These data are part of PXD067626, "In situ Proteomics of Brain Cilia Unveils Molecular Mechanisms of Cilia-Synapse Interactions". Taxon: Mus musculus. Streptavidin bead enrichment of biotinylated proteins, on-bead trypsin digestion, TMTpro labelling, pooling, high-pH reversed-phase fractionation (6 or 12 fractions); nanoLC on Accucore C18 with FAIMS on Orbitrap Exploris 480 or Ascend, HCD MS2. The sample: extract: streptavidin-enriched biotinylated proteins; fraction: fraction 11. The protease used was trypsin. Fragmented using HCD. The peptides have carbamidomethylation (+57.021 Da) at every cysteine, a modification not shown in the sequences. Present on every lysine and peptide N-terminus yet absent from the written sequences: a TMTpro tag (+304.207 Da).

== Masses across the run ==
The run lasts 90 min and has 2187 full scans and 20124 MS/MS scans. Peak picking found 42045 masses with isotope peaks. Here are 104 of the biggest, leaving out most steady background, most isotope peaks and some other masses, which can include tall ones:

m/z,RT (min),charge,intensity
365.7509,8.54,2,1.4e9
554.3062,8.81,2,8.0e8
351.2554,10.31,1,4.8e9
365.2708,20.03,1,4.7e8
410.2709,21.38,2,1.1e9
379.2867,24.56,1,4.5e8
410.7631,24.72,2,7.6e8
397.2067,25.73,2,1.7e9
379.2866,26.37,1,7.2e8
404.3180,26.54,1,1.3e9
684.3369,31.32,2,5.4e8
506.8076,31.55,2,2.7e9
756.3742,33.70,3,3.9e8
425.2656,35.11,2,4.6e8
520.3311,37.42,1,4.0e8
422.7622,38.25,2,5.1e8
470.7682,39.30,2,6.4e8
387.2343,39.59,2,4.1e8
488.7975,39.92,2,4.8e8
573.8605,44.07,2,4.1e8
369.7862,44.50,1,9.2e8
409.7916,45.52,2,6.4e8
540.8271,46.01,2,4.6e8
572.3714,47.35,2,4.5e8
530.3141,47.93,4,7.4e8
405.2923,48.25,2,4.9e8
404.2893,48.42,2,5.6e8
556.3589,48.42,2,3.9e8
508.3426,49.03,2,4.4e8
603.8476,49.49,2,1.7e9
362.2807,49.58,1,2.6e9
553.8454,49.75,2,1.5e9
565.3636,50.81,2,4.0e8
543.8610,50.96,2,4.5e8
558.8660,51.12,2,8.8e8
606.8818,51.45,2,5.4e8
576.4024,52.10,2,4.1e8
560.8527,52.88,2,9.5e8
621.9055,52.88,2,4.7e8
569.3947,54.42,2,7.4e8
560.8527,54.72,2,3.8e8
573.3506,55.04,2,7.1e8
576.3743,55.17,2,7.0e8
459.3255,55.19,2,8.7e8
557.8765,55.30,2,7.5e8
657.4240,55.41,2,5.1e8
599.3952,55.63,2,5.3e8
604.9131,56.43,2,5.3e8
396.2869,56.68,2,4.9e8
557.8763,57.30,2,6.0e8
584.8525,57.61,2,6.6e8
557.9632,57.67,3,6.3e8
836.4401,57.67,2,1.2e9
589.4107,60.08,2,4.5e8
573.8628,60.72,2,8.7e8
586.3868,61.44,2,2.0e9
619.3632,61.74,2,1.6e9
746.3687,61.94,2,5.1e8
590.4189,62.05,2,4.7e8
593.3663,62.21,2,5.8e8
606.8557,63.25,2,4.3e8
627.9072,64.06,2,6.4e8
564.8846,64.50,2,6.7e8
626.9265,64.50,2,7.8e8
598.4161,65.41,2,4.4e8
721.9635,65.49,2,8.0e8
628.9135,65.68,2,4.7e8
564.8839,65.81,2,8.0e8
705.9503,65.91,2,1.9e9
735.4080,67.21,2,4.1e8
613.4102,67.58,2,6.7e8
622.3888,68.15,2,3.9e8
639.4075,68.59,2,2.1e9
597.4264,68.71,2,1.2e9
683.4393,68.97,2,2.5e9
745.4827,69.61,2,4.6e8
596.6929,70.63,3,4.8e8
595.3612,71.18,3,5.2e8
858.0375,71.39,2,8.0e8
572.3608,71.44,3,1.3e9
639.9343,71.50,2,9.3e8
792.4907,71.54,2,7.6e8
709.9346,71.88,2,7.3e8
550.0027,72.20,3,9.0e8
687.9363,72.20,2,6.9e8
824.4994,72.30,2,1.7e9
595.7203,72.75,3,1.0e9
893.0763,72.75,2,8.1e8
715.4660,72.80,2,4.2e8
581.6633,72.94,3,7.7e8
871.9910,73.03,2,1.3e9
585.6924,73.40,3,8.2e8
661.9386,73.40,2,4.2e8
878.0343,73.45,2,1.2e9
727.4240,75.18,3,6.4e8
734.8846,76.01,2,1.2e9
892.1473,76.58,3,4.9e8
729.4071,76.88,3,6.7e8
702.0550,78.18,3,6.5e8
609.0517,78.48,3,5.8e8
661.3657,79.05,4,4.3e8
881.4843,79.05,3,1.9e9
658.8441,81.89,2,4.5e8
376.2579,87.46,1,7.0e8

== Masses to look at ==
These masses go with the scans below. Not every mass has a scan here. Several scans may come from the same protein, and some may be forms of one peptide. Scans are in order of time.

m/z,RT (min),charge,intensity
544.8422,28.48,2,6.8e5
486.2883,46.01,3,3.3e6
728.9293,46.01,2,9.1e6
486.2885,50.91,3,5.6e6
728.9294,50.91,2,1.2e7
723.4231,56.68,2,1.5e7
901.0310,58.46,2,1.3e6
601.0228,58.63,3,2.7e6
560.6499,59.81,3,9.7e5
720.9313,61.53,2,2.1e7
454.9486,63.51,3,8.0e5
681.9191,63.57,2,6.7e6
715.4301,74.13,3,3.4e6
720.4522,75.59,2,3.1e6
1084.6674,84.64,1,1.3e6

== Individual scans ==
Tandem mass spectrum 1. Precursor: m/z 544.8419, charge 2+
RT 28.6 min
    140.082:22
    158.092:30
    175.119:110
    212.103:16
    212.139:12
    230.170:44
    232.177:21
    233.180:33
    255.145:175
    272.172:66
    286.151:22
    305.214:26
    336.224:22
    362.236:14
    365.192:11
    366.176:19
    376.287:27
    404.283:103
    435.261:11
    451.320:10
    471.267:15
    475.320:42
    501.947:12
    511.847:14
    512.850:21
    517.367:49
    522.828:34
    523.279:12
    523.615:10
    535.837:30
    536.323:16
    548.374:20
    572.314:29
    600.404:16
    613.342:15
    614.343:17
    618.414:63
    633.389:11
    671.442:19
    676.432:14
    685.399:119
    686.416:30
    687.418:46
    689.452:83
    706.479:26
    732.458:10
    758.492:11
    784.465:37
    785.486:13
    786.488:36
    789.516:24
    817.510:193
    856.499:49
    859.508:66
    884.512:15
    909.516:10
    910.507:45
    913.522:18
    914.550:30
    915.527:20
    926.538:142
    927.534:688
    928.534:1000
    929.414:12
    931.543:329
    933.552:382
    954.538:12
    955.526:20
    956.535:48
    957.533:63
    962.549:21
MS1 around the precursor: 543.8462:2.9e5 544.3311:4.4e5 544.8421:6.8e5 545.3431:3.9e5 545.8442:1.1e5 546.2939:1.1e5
Peptide: VLTAQPR
Assignment confidence: 0.99
Other candidates: none found
Source protein: Elongation factor 2 (Eef2, P58252)
Identified fragments:
y1: 175.12
y2: 272.17
y4: 471.27
y5: 572.31
y6: 685.40
b1: 404.28
b2: 517.37
b3: 618.41
b4: 689.45
b5: 817.51
y1-NH3: 158.09
y2-NH3: 255.15
b3-H2O: 600.40
b4-H2O: 671.44
a1: 376.29
a5: 789.52
prec-H2O++: 535.84
prec-NH3++: 536.32
whole tag: 305.21

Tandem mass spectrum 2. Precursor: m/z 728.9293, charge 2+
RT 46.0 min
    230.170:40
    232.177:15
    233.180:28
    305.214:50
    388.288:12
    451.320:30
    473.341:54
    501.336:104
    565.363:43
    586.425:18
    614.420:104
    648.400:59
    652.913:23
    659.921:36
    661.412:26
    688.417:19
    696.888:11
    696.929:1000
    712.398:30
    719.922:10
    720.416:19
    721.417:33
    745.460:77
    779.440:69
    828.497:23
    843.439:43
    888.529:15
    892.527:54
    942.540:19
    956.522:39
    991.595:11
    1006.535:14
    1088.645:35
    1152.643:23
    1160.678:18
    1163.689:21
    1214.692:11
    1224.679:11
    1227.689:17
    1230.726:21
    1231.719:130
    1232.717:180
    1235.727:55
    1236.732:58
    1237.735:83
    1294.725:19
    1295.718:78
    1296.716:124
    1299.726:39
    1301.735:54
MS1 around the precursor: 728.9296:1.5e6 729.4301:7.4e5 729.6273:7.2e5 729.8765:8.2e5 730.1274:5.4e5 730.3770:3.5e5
Peptide: PVLMM(ox)NK
Assignment confidence: 0.99
Other candidates: none found
Source protein: Elongation factor 2 (Eef2, P58252)
Identified fragments:
y1: 451.32
y2: 565.36
y3: 712.40
y4: 843.44
y5: 956.52
b2: 501.34
b3: 614.42
b4: 745.46
b6: 1006.54
y3-CH4SO: 648.40
y4-CH4SO: 779.44
y5-CH4SO: 892.53
y6-CH4SO: 991.60
b5-CH4SO: 828.50
b6-CH4SO: 942.54
a2: 473.34
a3: 586.43
prec-CH4SO++: 696.93
prec-H2O++: 719.92
prec-NH3++: 720.42
whole tag: 305.21

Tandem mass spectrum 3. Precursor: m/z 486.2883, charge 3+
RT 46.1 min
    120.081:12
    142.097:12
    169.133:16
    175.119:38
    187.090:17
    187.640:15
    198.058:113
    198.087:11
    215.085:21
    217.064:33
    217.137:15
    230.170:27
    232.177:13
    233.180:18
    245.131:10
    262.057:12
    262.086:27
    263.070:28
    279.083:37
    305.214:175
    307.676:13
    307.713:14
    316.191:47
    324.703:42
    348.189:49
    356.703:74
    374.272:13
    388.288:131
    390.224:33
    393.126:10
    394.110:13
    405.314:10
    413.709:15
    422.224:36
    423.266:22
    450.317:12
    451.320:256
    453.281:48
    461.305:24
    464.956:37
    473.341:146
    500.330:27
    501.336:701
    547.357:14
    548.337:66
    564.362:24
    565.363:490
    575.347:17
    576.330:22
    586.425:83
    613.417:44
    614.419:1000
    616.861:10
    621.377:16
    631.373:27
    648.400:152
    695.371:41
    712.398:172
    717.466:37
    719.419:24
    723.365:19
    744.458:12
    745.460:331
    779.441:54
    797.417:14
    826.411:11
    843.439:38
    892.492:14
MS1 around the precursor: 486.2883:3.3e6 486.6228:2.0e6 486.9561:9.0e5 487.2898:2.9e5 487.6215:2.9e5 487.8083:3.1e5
The same neutral mass as scan 2, in a different charge state and at about the same time. Shared peaks include scan 2's b2, b3, b4, y1, y2, y3 and y4.
Peptide: PVLMM(ox)NK
Assignment confidence: 0.98
Other candidates: none found
Source protein: Elongation factor 2 (Eef2, P58252)
Identified fragments:
y1: 451.32
y2: 565.36
y3: 712.40
y3++: 356.70
y4: 843.44
y4++: 422.22
b2: 501.34
b3: 614.42
b4: 745.46
b5: 892.49
y2-H2O: 547.36
y2-NH3: 548.34
y3-CH4SO: 648.40
y3-NH3: 695.37
y3-CH4SO++: 324.70
y3-NH3++: 348.19
y4-CH4SO: 779.44
y4-NH3: 826.41
y4-CH4SO++: 390.22
y4-NH3++: 413.71
a1: 374.27
a2: 473.34
a3: 586.43
a4: 717.47
prec-CH4SO+++: 464.96
int. LM-CO: 217.14
int. LM: 245.13
int. M(ox)N: 262.09
int. MM(ox): 279.08
int. MM(ox)N: 393.13
whole tag: 305.21

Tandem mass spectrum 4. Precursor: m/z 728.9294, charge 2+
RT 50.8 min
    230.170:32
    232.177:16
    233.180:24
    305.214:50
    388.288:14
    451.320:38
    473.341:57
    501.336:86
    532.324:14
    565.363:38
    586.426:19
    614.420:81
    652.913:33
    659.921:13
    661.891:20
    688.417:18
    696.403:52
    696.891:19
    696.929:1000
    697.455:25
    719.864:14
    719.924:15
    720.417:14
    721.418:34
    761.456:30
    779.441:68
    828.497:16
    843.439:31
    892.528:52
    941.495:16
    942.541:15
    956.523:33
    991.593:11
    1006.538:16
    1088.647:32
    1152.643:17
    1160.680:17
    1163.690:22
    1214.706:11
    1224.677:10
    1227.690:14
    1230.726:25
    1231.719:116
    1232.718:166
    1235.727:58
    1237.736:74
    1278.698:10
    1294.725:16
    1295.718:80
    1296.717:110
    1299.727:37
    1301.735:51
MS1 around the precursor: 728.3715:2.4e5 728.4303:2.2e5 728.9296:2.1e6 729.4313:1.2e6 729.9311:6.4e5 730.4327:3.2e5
Same precursor as scan 2, but 5 min later. A modification may sit on another residue here, which would move the fragments between the two sites. Recurring here: scan 2's b2, b3, b6, y1, y2, y4 and y5.
Peptide: PVLM(ox)MNK
Assignment confidence: 0.99
Other candidates: none found
Source protein: Elongation factor 2 (Eef2, P58252)
Identified fragments:
y1: 451.32
y2: 565.36
y3: 696.40
y4: 843.44
y5: 956.52
b2: 501.34
b3: 614.42
b4: 761.46
b6: 1006.54
y4-CH4SO: 779.44
y5-CH4SO: 892.53
y6-CH4SO: 991.59
b4-CH4SO: 697.46
b5-CH4SO: 828.50
b6-CH4SO: 942.54
a2: 473.34
a3: 586.43
prec-CH4SO++: 696.93
prec-H2O++: 719.92
prec-NH3++: 720.42
whole tag: 305.21

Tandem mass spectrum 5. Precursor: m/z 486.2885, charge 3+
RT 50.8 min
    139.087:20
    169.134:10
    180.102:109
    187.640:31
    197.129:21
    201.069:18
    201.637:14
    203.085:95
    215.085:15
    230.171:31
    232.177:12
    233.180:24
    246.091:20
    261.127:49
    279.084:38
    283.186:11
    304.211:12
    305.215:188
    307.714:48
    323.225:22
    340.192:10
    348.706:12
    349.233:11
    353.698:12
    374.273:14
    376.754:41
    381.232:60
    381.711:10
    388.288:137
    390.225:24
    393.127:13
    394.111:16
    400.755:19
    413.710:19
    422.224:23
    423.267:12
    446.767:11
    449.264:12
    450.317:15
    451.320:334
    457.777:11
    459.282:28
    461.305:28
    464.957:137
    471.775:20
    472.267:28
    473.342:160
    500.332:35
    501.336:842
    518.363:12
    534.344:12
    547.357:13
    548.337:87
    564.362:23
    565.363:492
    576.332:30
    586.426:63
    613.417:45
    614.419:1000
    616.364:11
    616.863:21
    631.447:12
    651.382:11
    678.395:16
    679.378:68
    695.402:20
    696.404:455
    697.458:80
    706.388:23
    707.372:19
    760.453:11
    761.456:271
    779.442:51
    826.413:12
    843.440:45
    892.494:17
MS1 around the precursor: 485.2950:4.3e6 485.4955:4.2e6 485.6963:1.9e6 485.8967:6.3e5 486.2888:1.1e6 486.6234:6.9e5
The same neutral mass as scan 2, in a different charge state, but 5 min later. A modification may sit on another residue here, which would move the fragments between the two sites. The peaks in common include scan 2's b2, b3, y1, y2 and y4.
Peptide: PVLM(ox)MNK
Assignment confidence: 0.99
Other candidates: none found
Source protein: Elongation factor 2 (Eef2, P58252)
Identified fragments:
y1: 451.32
y2: 565.36
y2++: 283.19
y3: 696.40
y3++: 348.71
y4: 843.44
y4++: 422.22
b2: 501.34
b3: 614.42
b4: 761.46
b5: 892.49
y2-H2O: 547.36
y2-NH3: 548.34
y3-H2O: 678.40
y3-NH3: 679.38
y3-NH3++: 340.19
y4-CH4SO: 779.44
y4-NH3: 826.41
y4-CH4SO++: 390.23
y4-NH3++: 413.71
b4-CH4SO: 697.46
a1: 374.27
a2: 473.34
a3: 586.43
prec-CH4SO+++: 464.96
int. MN: 246.09
int. LM(ox): 261.13
int. M(ox)M: 279.08
int. M(ox)MN: 393.13
whole tag: 305.22

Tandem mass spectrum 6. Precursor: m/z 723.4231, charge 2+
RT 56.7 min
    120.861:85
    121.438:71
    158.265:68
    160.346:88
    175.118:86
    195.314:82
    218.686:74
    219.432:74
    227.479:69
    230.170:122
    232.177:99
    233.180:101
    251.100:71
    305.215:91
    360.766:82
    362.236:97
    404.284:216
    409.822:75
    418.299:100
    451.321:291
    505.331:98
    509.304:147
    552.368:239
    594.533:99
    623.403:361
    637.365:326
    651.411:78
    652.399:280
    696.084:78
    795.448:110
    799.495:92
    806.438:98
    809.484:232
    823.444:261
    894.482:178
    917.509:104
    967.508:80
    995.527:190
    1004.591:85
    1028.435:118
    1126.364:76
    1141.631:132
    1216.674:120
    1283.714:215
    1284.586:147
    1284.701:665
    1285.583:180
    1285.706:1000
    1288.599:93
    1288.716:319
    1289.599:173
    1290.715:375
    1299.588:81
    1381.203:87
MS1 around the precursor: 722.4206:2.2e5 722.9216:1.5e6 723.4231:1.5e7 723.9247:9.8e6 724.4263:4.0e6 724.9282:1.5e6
Peptide: GFQWATK
Assignment confidence: 0.99
Other candidates: none found
Source protein: Elongation factor 2 (Eef2, P58252)
Identified fragments:
y1: 451.32
y2: 552.37
y3: 623.40
y4: 809.48
b1: 362.24
b2: 509.30
b3: 637.37
b4: 823.44
b5: 894.48
b6: 995.53
a4: 795.45
whole tag: 305.22

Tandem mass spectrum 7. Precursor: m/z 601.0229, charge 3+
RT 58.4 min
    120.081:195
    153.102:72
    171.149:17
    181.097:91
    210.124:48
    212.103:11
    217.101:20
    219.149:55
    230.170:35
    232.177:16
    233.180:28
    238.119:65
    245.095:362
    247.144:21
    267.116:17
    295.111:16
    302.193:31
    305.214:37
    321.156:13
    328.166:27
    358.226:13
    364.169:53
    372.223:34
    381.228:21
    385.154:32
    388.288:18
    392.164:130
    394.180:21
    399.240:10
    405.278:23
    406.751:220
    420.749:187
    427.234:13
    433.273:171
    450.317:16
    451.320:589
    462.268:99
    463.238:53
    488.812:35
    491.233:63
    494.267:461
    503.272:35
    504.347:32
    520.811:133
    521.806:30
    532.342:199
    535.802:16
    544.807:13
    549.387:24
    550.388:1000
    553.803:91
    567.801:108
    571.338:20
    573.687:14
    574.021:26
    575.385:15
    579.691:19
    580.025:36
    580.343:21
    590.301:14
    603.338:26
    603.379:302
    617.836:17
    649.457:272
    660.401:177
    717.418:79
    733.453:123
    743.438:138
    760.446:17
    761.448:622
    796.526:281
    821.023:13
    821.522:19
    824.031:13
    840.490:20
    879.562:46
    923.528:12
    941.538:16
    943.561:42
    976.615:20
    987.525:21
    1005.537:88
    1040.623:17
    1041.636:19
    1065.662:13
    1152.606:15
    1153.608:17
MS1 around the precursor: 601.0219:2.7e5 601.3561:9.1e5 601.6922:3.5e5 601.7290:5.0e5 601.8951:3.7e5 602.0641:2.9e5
Peptide: QVAGTPM(ox)FVVK
Assignment confidence: 0.98
Other candidates: none found
Source protein: Elongation factor 2 (Eef2, P58252)
Identified fragments:
y1: 451.32
y2: 550.39
y3: 649.46
y4: 796.53
y5: 943.56
y6: 1040.62
y6++: 520.81
y7++: 571.34
b1: 433.27
b2: 532.34
b3: 603.38
b4: 660.40
b5: 761.45
b7: 1005.54
b8: 1152.61
y5-CH4SO: 879.56
y6-CH4SO: 976.62
y6-CH4SO++: 488.81
b5-H2O: 743.44
b6-H2O: 840.49
b7-CH4SO: 941.54
b7-H2O: 987.53
a1: 405.28
a2: 504.35
a3: 575.39
a5: 733.45
prec-CH4SO+++: 579.69
int. PM(ox)-CO: 217.10
int. FV-CO: 219.15
int. PM(ox): 245.10
int. FV: 247.14
int. M(ox)F-CO: 267.12
int. M(ox)F: 295.11
int. PM(ox)F: 392.16
int. M(ox)FV: 394.18
int. PM(ox)FV: 491.23
int. PM(ox)FVV: 590.30
imm F: 120.08
whole tag: 305.21
prec-CH4SO+++ isotope: 580.03
y6 isotope: 1041.64
b8 isotope: 1153.61

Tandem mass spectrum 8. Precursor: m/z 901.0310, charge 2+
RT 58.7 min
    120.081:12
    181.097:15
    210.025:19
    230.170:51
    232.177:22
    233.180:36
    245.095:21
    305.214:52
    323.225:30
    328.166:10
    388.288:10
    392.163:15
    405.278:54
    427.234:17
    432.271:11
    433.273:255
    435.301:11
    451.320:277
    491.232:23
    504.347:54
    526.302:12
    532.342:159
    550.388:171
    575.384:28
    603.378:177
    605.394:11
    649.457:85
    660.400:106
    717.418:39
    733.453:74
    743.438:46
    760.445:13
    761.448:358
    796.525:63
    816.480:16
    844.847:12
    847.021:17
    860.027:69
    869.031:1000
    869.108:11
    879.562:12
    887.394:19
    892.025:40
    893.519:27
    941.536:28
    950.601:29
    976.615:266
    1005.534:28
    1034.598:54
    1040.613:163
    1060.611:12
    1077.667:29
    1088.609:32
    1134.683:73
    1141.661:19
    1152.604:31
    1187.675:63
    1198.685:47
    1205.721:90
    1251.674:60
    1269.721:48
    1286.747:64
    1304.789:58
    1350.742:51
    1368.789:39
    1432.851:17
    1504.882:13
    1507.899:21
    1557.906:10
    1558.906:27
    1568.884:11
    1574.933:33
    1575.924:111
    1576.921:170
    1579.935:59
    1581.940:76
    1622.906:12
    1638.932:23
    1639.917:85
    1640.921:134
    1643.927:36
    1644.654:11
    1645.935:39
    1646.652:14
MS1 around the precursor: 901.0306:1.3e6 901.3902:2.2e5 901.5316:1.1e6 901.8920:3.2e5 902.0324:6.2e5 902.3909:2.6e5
Same neutral mass as scan 7, at another charge and at about the same time. Shared peaks include scan 7's b5, b7, b8, y1, y2, y3, y4 and y6.
Peptide: QVAGTPM(ox)FVVK
Assignment confidence: 0.70
Other candidates: QVAGTP(ox)MFVVK - 0.30
The fragments leave the site open.
Source protein: Elongation factor 2 (Eef2, P58252)
Identified fragments (best match):
y1: 451.32
y2: 550.39
y3: 649.46
y4: 796.53
y6: 1040.61
y7: 1141.66
y8: 1198.69
y9: 1269.72
y10: 1368.79
b1: 433.27
b2: 532.34
b3: 603.38
b4: 660.40
b5: 761.45
b7: 1005.53
b8: 1152.60
b9: 1251.67
b10: 1350.74
y5-CH4SO: 879.56
y6-CH4SO: 976.62
y7-CH4SO: 1077.67
y8-CH4SO: 1134.68
y9-CH4SO: 1205.72
y10-CH4SO: 1304.79
b5-H2O: 743.44
b7-CH4SO: 941.54
b8-CH4SO: 1088.61
b9-CH4SO: 1187.68
b10-CH4SO: 1286.75
a1: 405.28
a2: 504.35
a3: 575.38
a5: 733.45
prec-CH4SO++: 869.03
prec-H2O++: 892.03
int. PM(ox): 245.10
int. PM(ox)F: 392.16
int. PM(ox)FV: 491.23
imm F: 120.08
whole tag: 305.21

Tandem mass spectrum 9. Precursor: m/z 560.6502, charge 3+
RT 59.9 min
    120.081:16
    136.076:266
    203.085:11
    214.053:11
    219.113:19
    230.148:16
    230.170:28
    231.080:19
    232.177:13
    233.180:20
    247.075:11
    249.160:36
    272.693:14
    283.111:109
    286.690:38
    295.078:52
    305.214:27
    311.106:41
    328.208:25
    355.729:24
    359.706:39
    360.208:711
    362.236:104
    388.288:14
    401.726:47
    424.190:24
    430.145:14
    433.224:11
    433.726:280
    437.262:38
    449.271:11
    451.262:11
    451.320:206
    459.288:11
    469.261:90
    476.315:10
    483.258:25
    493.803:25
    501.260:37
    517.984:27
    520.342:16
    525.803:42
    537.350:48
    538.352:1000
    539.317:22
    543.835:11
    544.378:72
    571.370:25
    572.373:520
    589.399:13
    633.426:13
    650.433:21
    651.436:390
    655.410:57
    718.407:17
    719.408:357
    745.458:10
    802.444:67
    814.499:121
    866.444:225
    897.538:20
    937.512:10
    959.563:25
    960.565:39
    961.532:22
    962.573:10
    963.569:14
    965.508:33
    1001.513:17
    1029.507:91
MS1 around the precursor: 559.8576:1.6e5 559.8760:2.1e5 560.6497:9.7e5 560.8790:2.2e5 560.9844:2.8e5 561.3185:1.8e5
Peptide: GPLM(ox)M(ox)YISK
Assignment confidence: 0.99
Other candidates: none found
Source protein: Elongation factor 2 (Eef2, P58252)
Identified fragments:
y1: 451.32
y2: 538.35
y3: 651.44
y4: 814.50
y5: 961.53
b1: 362.24
b2: 459.29
b3: 572.37
b4: 719.41
b5: 866.44
b6: 1029.51
y2-H2O: 520.34
y3-H2O: 633.43
y5-CH4SO: 897.54
b4-CH4SO: 655.41
b5-CH4SO: 802.44
b6-CH4SO: 965.51
a3: 544.38
a6: 1001.51
prec-CH4SO+++: 539.32
int. M(ox)Y-CO: 283.11
int. M(ox)M(ox): 295.08
int. M(ox)Y: 311.11
int. M(ox)YI: 424.19
imm Y: 136.08
whole tag: 305.21

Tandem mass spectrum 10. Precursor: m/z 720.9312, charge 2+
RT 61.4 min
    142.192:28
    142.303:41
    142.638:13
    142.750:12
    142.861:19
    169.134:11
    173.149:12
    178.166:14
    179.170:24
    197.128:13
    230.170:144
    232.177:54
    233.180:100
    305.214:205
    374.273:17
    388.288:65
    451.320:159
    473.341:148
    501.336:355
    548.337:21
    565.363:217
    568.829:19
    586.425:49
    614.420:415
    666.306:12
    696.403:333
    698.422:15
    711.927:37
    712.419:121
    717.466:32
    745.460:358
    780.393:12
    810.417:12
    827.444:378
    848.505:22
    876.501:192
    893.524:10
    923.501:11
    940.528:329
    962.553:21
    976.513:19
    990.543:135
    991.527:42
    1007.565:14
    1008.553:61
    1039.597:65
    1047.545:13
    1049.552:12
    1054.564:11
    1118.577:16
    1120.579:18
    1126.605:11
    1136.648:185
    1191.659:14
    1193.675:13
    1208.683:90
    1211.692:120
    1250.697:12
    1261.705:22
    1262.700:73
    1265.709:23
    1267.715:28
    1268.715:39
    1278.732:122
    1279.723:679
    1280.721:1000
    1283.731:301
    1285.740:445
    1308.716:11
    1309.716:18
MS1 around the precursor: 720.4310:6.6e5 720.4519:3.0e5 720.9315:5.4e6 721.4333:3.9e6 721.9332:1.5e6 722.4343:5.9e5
Against scan 3, the neutral mass is about 16.00 Da lighter. Shared peaks include that scan's b2, b3, b4, y1 and y2. Moved by the same mass: scan 3's b5 to 876.50, y3 to 696.40, y4 to 827.44.
Peptide: PVLMMNK
Assignment confidence: 0.99
Other candidates: none found
Source protein: Elongation factor 2 (Eef2, P58252)
Identified fragments:
y1: 451.32
y2: 565.36
y3: 696.40
y4: 827.44
y5: 940.53
y6: 1039.60
b2: 501.34
b3: 614.42
b4: 745.46
b5: 876.50
b6: 990.54
y2-NH3: 548.34
y4-NH3: 810.42
y5-NH3: 923.50
a1: 374.27
a2: 473.34
a3: 586.43
a4: 717.47
a5: 848.51
a6: 962.55
prec-H2O++: 711.93
prec-NH3++: 712.42
whole tag: 305.21

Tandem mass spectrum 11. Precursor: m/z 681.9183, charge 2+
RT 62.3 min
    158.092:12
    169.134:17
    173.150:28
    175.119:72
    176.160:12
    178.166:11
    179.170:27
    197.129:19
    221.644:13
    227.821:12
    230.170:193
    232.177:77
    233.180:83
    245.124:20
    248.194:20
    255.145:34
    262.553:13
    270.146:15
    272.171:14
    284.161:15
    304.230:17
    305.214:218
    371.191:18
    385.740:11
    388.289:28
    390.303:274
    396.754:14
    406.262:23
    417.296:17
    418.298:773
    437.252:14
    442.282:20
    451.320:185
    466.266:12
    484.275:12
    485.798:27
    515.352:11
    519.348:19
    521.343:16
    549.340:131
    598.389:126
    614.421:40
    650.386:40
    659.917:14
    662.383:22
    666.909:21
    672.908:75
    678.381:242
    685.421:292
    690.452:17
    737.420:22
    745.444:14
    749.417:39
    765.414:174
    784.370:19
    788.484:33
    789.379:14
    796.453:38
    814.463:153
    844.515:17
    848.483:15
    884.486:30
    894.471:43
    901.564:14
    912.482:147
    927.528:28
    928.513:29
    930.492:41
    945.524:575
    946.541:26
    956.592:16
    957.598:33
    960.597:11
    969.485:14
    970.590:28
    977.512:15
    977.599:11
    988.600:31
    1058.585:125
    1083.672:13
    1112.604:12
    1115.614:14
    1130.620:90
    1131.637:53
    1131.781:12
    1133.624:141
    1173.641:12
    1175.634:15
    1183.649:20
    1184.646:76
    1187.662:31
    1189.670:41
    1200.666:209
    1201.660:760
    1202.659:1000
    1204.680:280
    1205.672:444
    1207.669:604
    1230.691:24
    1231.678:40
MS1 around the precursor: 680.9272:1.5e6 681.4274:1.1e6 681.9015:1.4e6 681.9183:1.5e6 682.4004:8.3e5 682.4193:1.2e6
Peptide: LPVSSLSISR
Assignment confidence: 0.99
Other candidates: none found
Source protein: Small ribosomal subunit protein mS27 (Mrps27, Q8BK72)
Identified fragments:
y1: 175.12
y6: 662.38
y7: 749.42
y8: 848.48
b1: 418.30
b2: 515.35
b3: 614.42
b5: 788.48
b6: 901.56
b7: 988.60
y1-NH3: 158.09
y2-NH3: 245.12
y9-H2O: 927.53
y9-NH3: 928.51
b7-H2O: 970.59
b8-H2O: 1083.67
a1: 390.30
prec-H2O++: 672.91
int. PVS: 284.16
int. PVSS: 371.19
int. PVSSL: 484.28
whole tag: 305.21

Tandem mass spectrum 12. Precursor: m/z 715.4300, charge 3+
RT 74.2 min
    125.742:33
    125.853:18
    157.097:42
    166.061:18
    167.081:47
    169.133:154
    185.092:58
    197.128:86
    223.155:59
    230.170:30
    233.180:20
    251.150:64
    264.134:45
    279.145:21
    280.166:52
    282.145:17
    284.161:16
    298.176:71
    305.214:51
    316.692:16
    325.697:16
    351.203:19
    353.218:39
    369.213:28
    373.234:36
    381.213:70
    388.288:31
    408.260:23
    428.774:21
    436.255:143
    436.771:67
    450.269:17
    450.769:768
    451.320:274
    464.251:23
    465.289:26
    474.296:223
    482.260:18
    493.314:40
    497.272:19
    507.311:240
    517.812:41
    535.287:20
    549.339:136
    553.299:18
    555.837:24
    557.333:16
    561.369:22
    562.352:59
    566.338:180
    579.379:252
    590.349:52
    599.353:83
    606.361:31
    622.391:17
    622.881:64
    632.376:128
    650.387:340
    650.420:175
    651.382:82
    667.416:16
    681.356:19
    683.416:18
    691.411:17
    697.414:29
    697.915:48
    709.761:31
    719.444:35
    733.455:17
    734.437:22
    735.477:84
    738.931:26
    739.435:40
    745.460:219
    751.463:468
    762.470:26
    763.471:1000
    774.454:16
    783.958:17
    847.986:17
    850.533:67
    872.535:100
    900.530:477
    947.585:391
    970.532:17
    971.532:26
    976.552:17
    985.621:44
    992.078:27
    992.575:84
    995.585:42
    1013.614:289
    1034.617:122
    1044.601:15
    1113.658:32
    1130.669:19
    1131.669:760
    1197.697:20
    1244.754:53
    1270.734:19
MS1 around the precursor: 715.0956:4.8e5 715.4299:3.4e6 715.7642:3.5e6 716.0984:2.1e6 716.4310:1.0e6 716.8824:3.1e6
Peptide: MITIHLPSPVTAQK
Assignment confidence: 0.99
Other candidates: none found
Source protein: Elongation factor 2 (Eef2, P58252)
Identified fragments:
y1: 451.32
y2: 579.38
y3: 650.42
y4: 751.46
y5: 850.53
y6: 947.59
y6++: 474.30
y7: 1034.62
y7++: 517.81
y8: 1131.67
y8++: 566.34
y9: 1244.75
y9++: 622.88
y10++: 691.41
b1: 436.26
b2: 549.34
b3: 650.39
b4: 763.47
b5: 900.53
b5++: 450.77
b6: 1013.61
b6++: 507.31
b7++: 555.84
b8: 1197.70
b8++: 599.35
b10++: 697.41
y2-H2O: 561.37
y2-NH3: 562.35
y4-H2O: 733.46
y4-NH3: 734.44
y6-H2O++: 465.29
y8-H2O: 1113.66
y8-H2O++: 557.33
y11-NH3++: 739.44
b3-H2O: 632.38
b4-H2O: 745.46
b8-H2O++: 590.35
b11-H2O++: 738.93
b12-H2O++: 774.45
a1: 408.26
a3: 622.39
a4: 735.48
a5: 872.54
a6: 985.62
prec-NH3+++: 709.76
int. PS-CO: 157.10
int. PS-H2O: 167.08
int. PV-CO: 169.13
int. PS: 185.09
int. PV: 197.13
int. IH-CO: 223.16
int. IH: 251.15
int. PSP-H2O: 264.13
int. LPS-H2O: 280.17
int. PSP: 282.15
int. SPV: 284.16
int. LPS: 298.18
int. PVTA: 369.21
int. PSPV: 381.21
int. PSPVT: 482.26
int. PVTAQ: 497.27
int. PSPVTA: 553.30
whole tag: 305.21
b10++ isotope: 697.92

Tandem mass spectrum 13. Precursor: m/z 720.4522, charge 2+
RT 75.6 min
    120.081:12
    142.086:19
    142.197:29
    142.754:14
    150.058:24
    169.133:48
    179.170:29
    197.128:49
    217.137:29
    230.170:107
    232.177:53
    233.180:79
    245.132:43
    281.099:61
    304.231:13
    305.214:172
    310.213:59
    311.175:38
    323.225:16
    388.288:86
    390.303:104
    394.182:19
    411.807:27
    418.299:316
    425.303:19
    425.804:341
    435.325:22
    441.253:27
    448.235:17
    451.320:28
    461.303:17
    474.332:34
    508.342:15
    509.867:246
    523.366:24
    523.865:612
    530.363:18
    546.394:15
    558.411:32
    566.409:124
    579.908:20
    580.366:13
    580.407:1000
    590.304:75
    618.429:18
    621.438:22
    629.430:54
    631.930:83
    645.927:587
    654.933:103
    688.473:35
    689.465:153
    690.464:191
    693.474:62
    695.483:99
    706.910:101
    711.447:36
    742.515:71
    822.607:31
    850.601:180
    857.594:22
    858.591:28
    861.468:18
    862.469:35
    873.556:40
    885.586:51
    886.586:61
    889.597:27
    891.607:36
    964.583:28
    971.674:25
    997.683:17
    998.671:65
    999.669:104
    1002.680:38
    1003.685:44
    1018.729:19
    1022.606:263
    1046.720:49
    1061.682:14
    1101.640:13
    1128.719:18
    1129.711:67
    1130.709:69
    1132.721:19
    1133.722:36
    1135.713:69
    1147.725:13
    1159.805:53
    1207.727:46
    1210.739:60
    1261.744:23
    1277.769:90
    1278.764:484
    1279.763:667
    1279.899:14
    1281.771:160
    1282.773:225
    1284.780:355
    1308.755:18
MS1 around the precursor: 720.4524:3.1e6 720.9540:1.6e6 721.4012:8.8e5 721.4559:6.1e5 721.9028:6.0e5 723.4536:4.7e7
Peptide: IKPVLMM
Assignment confidence: 0.85
Other candidates: none of these - 0.15
Source protein: Elongation factor 2 (Eef2, P58252)
Identified fragments:
y1: 150.06
y2: 281.10
y3: 394.18
y5: 590.30
y6: 1022.61
b1: 418.30
b2: 850.60
b4: 1046.72
b4++: 523.87
b5: 1159.81
b5++: 580.41
b6++: 645.93
a1: 390.30
a2: 822.61
a4: 1018.73
prec-H2O++: 711.45
int. PVL: 310.21
int. PVLM: 441.25
int. KPV: 629.43
int. KPVL: 742.52
whole tag: 305.21

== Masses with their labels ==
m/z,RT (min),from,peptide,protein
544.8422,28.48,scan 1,VLTAQPR,Eef2
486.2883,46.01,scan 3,PVLMM(ox)NK,Eef2
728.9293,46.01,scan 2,PVLMM(ox)NK,Eef2
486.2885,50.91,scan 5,PVLM(ox)MNK,Eef2
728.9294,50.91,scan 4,PVLM(ox)MNK,Eef2
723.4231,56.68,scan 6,GFQWATK,Eef2
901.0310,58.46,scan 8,QVAGTPM(ox)FVVK (site uncertain),Eef2
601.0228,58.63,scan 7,QVAGTPM(ox)FVVK,Eef2
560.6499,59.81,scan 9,GPLM(ox)M(ox)YISK,Eef2
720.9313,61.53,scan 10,PVLMMNK,Eef2
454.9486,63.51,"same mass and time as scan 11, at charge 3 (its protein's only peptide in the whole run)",LPVSSLSISR,Mrps27 (rests on one peptide)
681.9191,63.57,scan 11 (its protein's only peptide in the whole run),LPVSSLSISR,Mrps27 (rests on one peptide)
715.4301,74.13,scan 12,MITIHLPSPVTAQK,Eef2
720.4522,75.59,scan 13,IKPVLMM,Eef2
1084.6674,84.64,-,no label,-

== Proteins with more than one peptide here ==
- Scans 1, 2, 3, 4, 5, 6, 7, 8, 9, 10, 12 and 13: 7 peptides of Elongation factor 2 (Eef2, P58252). These scans cover residues 151-159, 353-366, 392-400, 682-688, 733-739 and 775-785 of its 858 residues.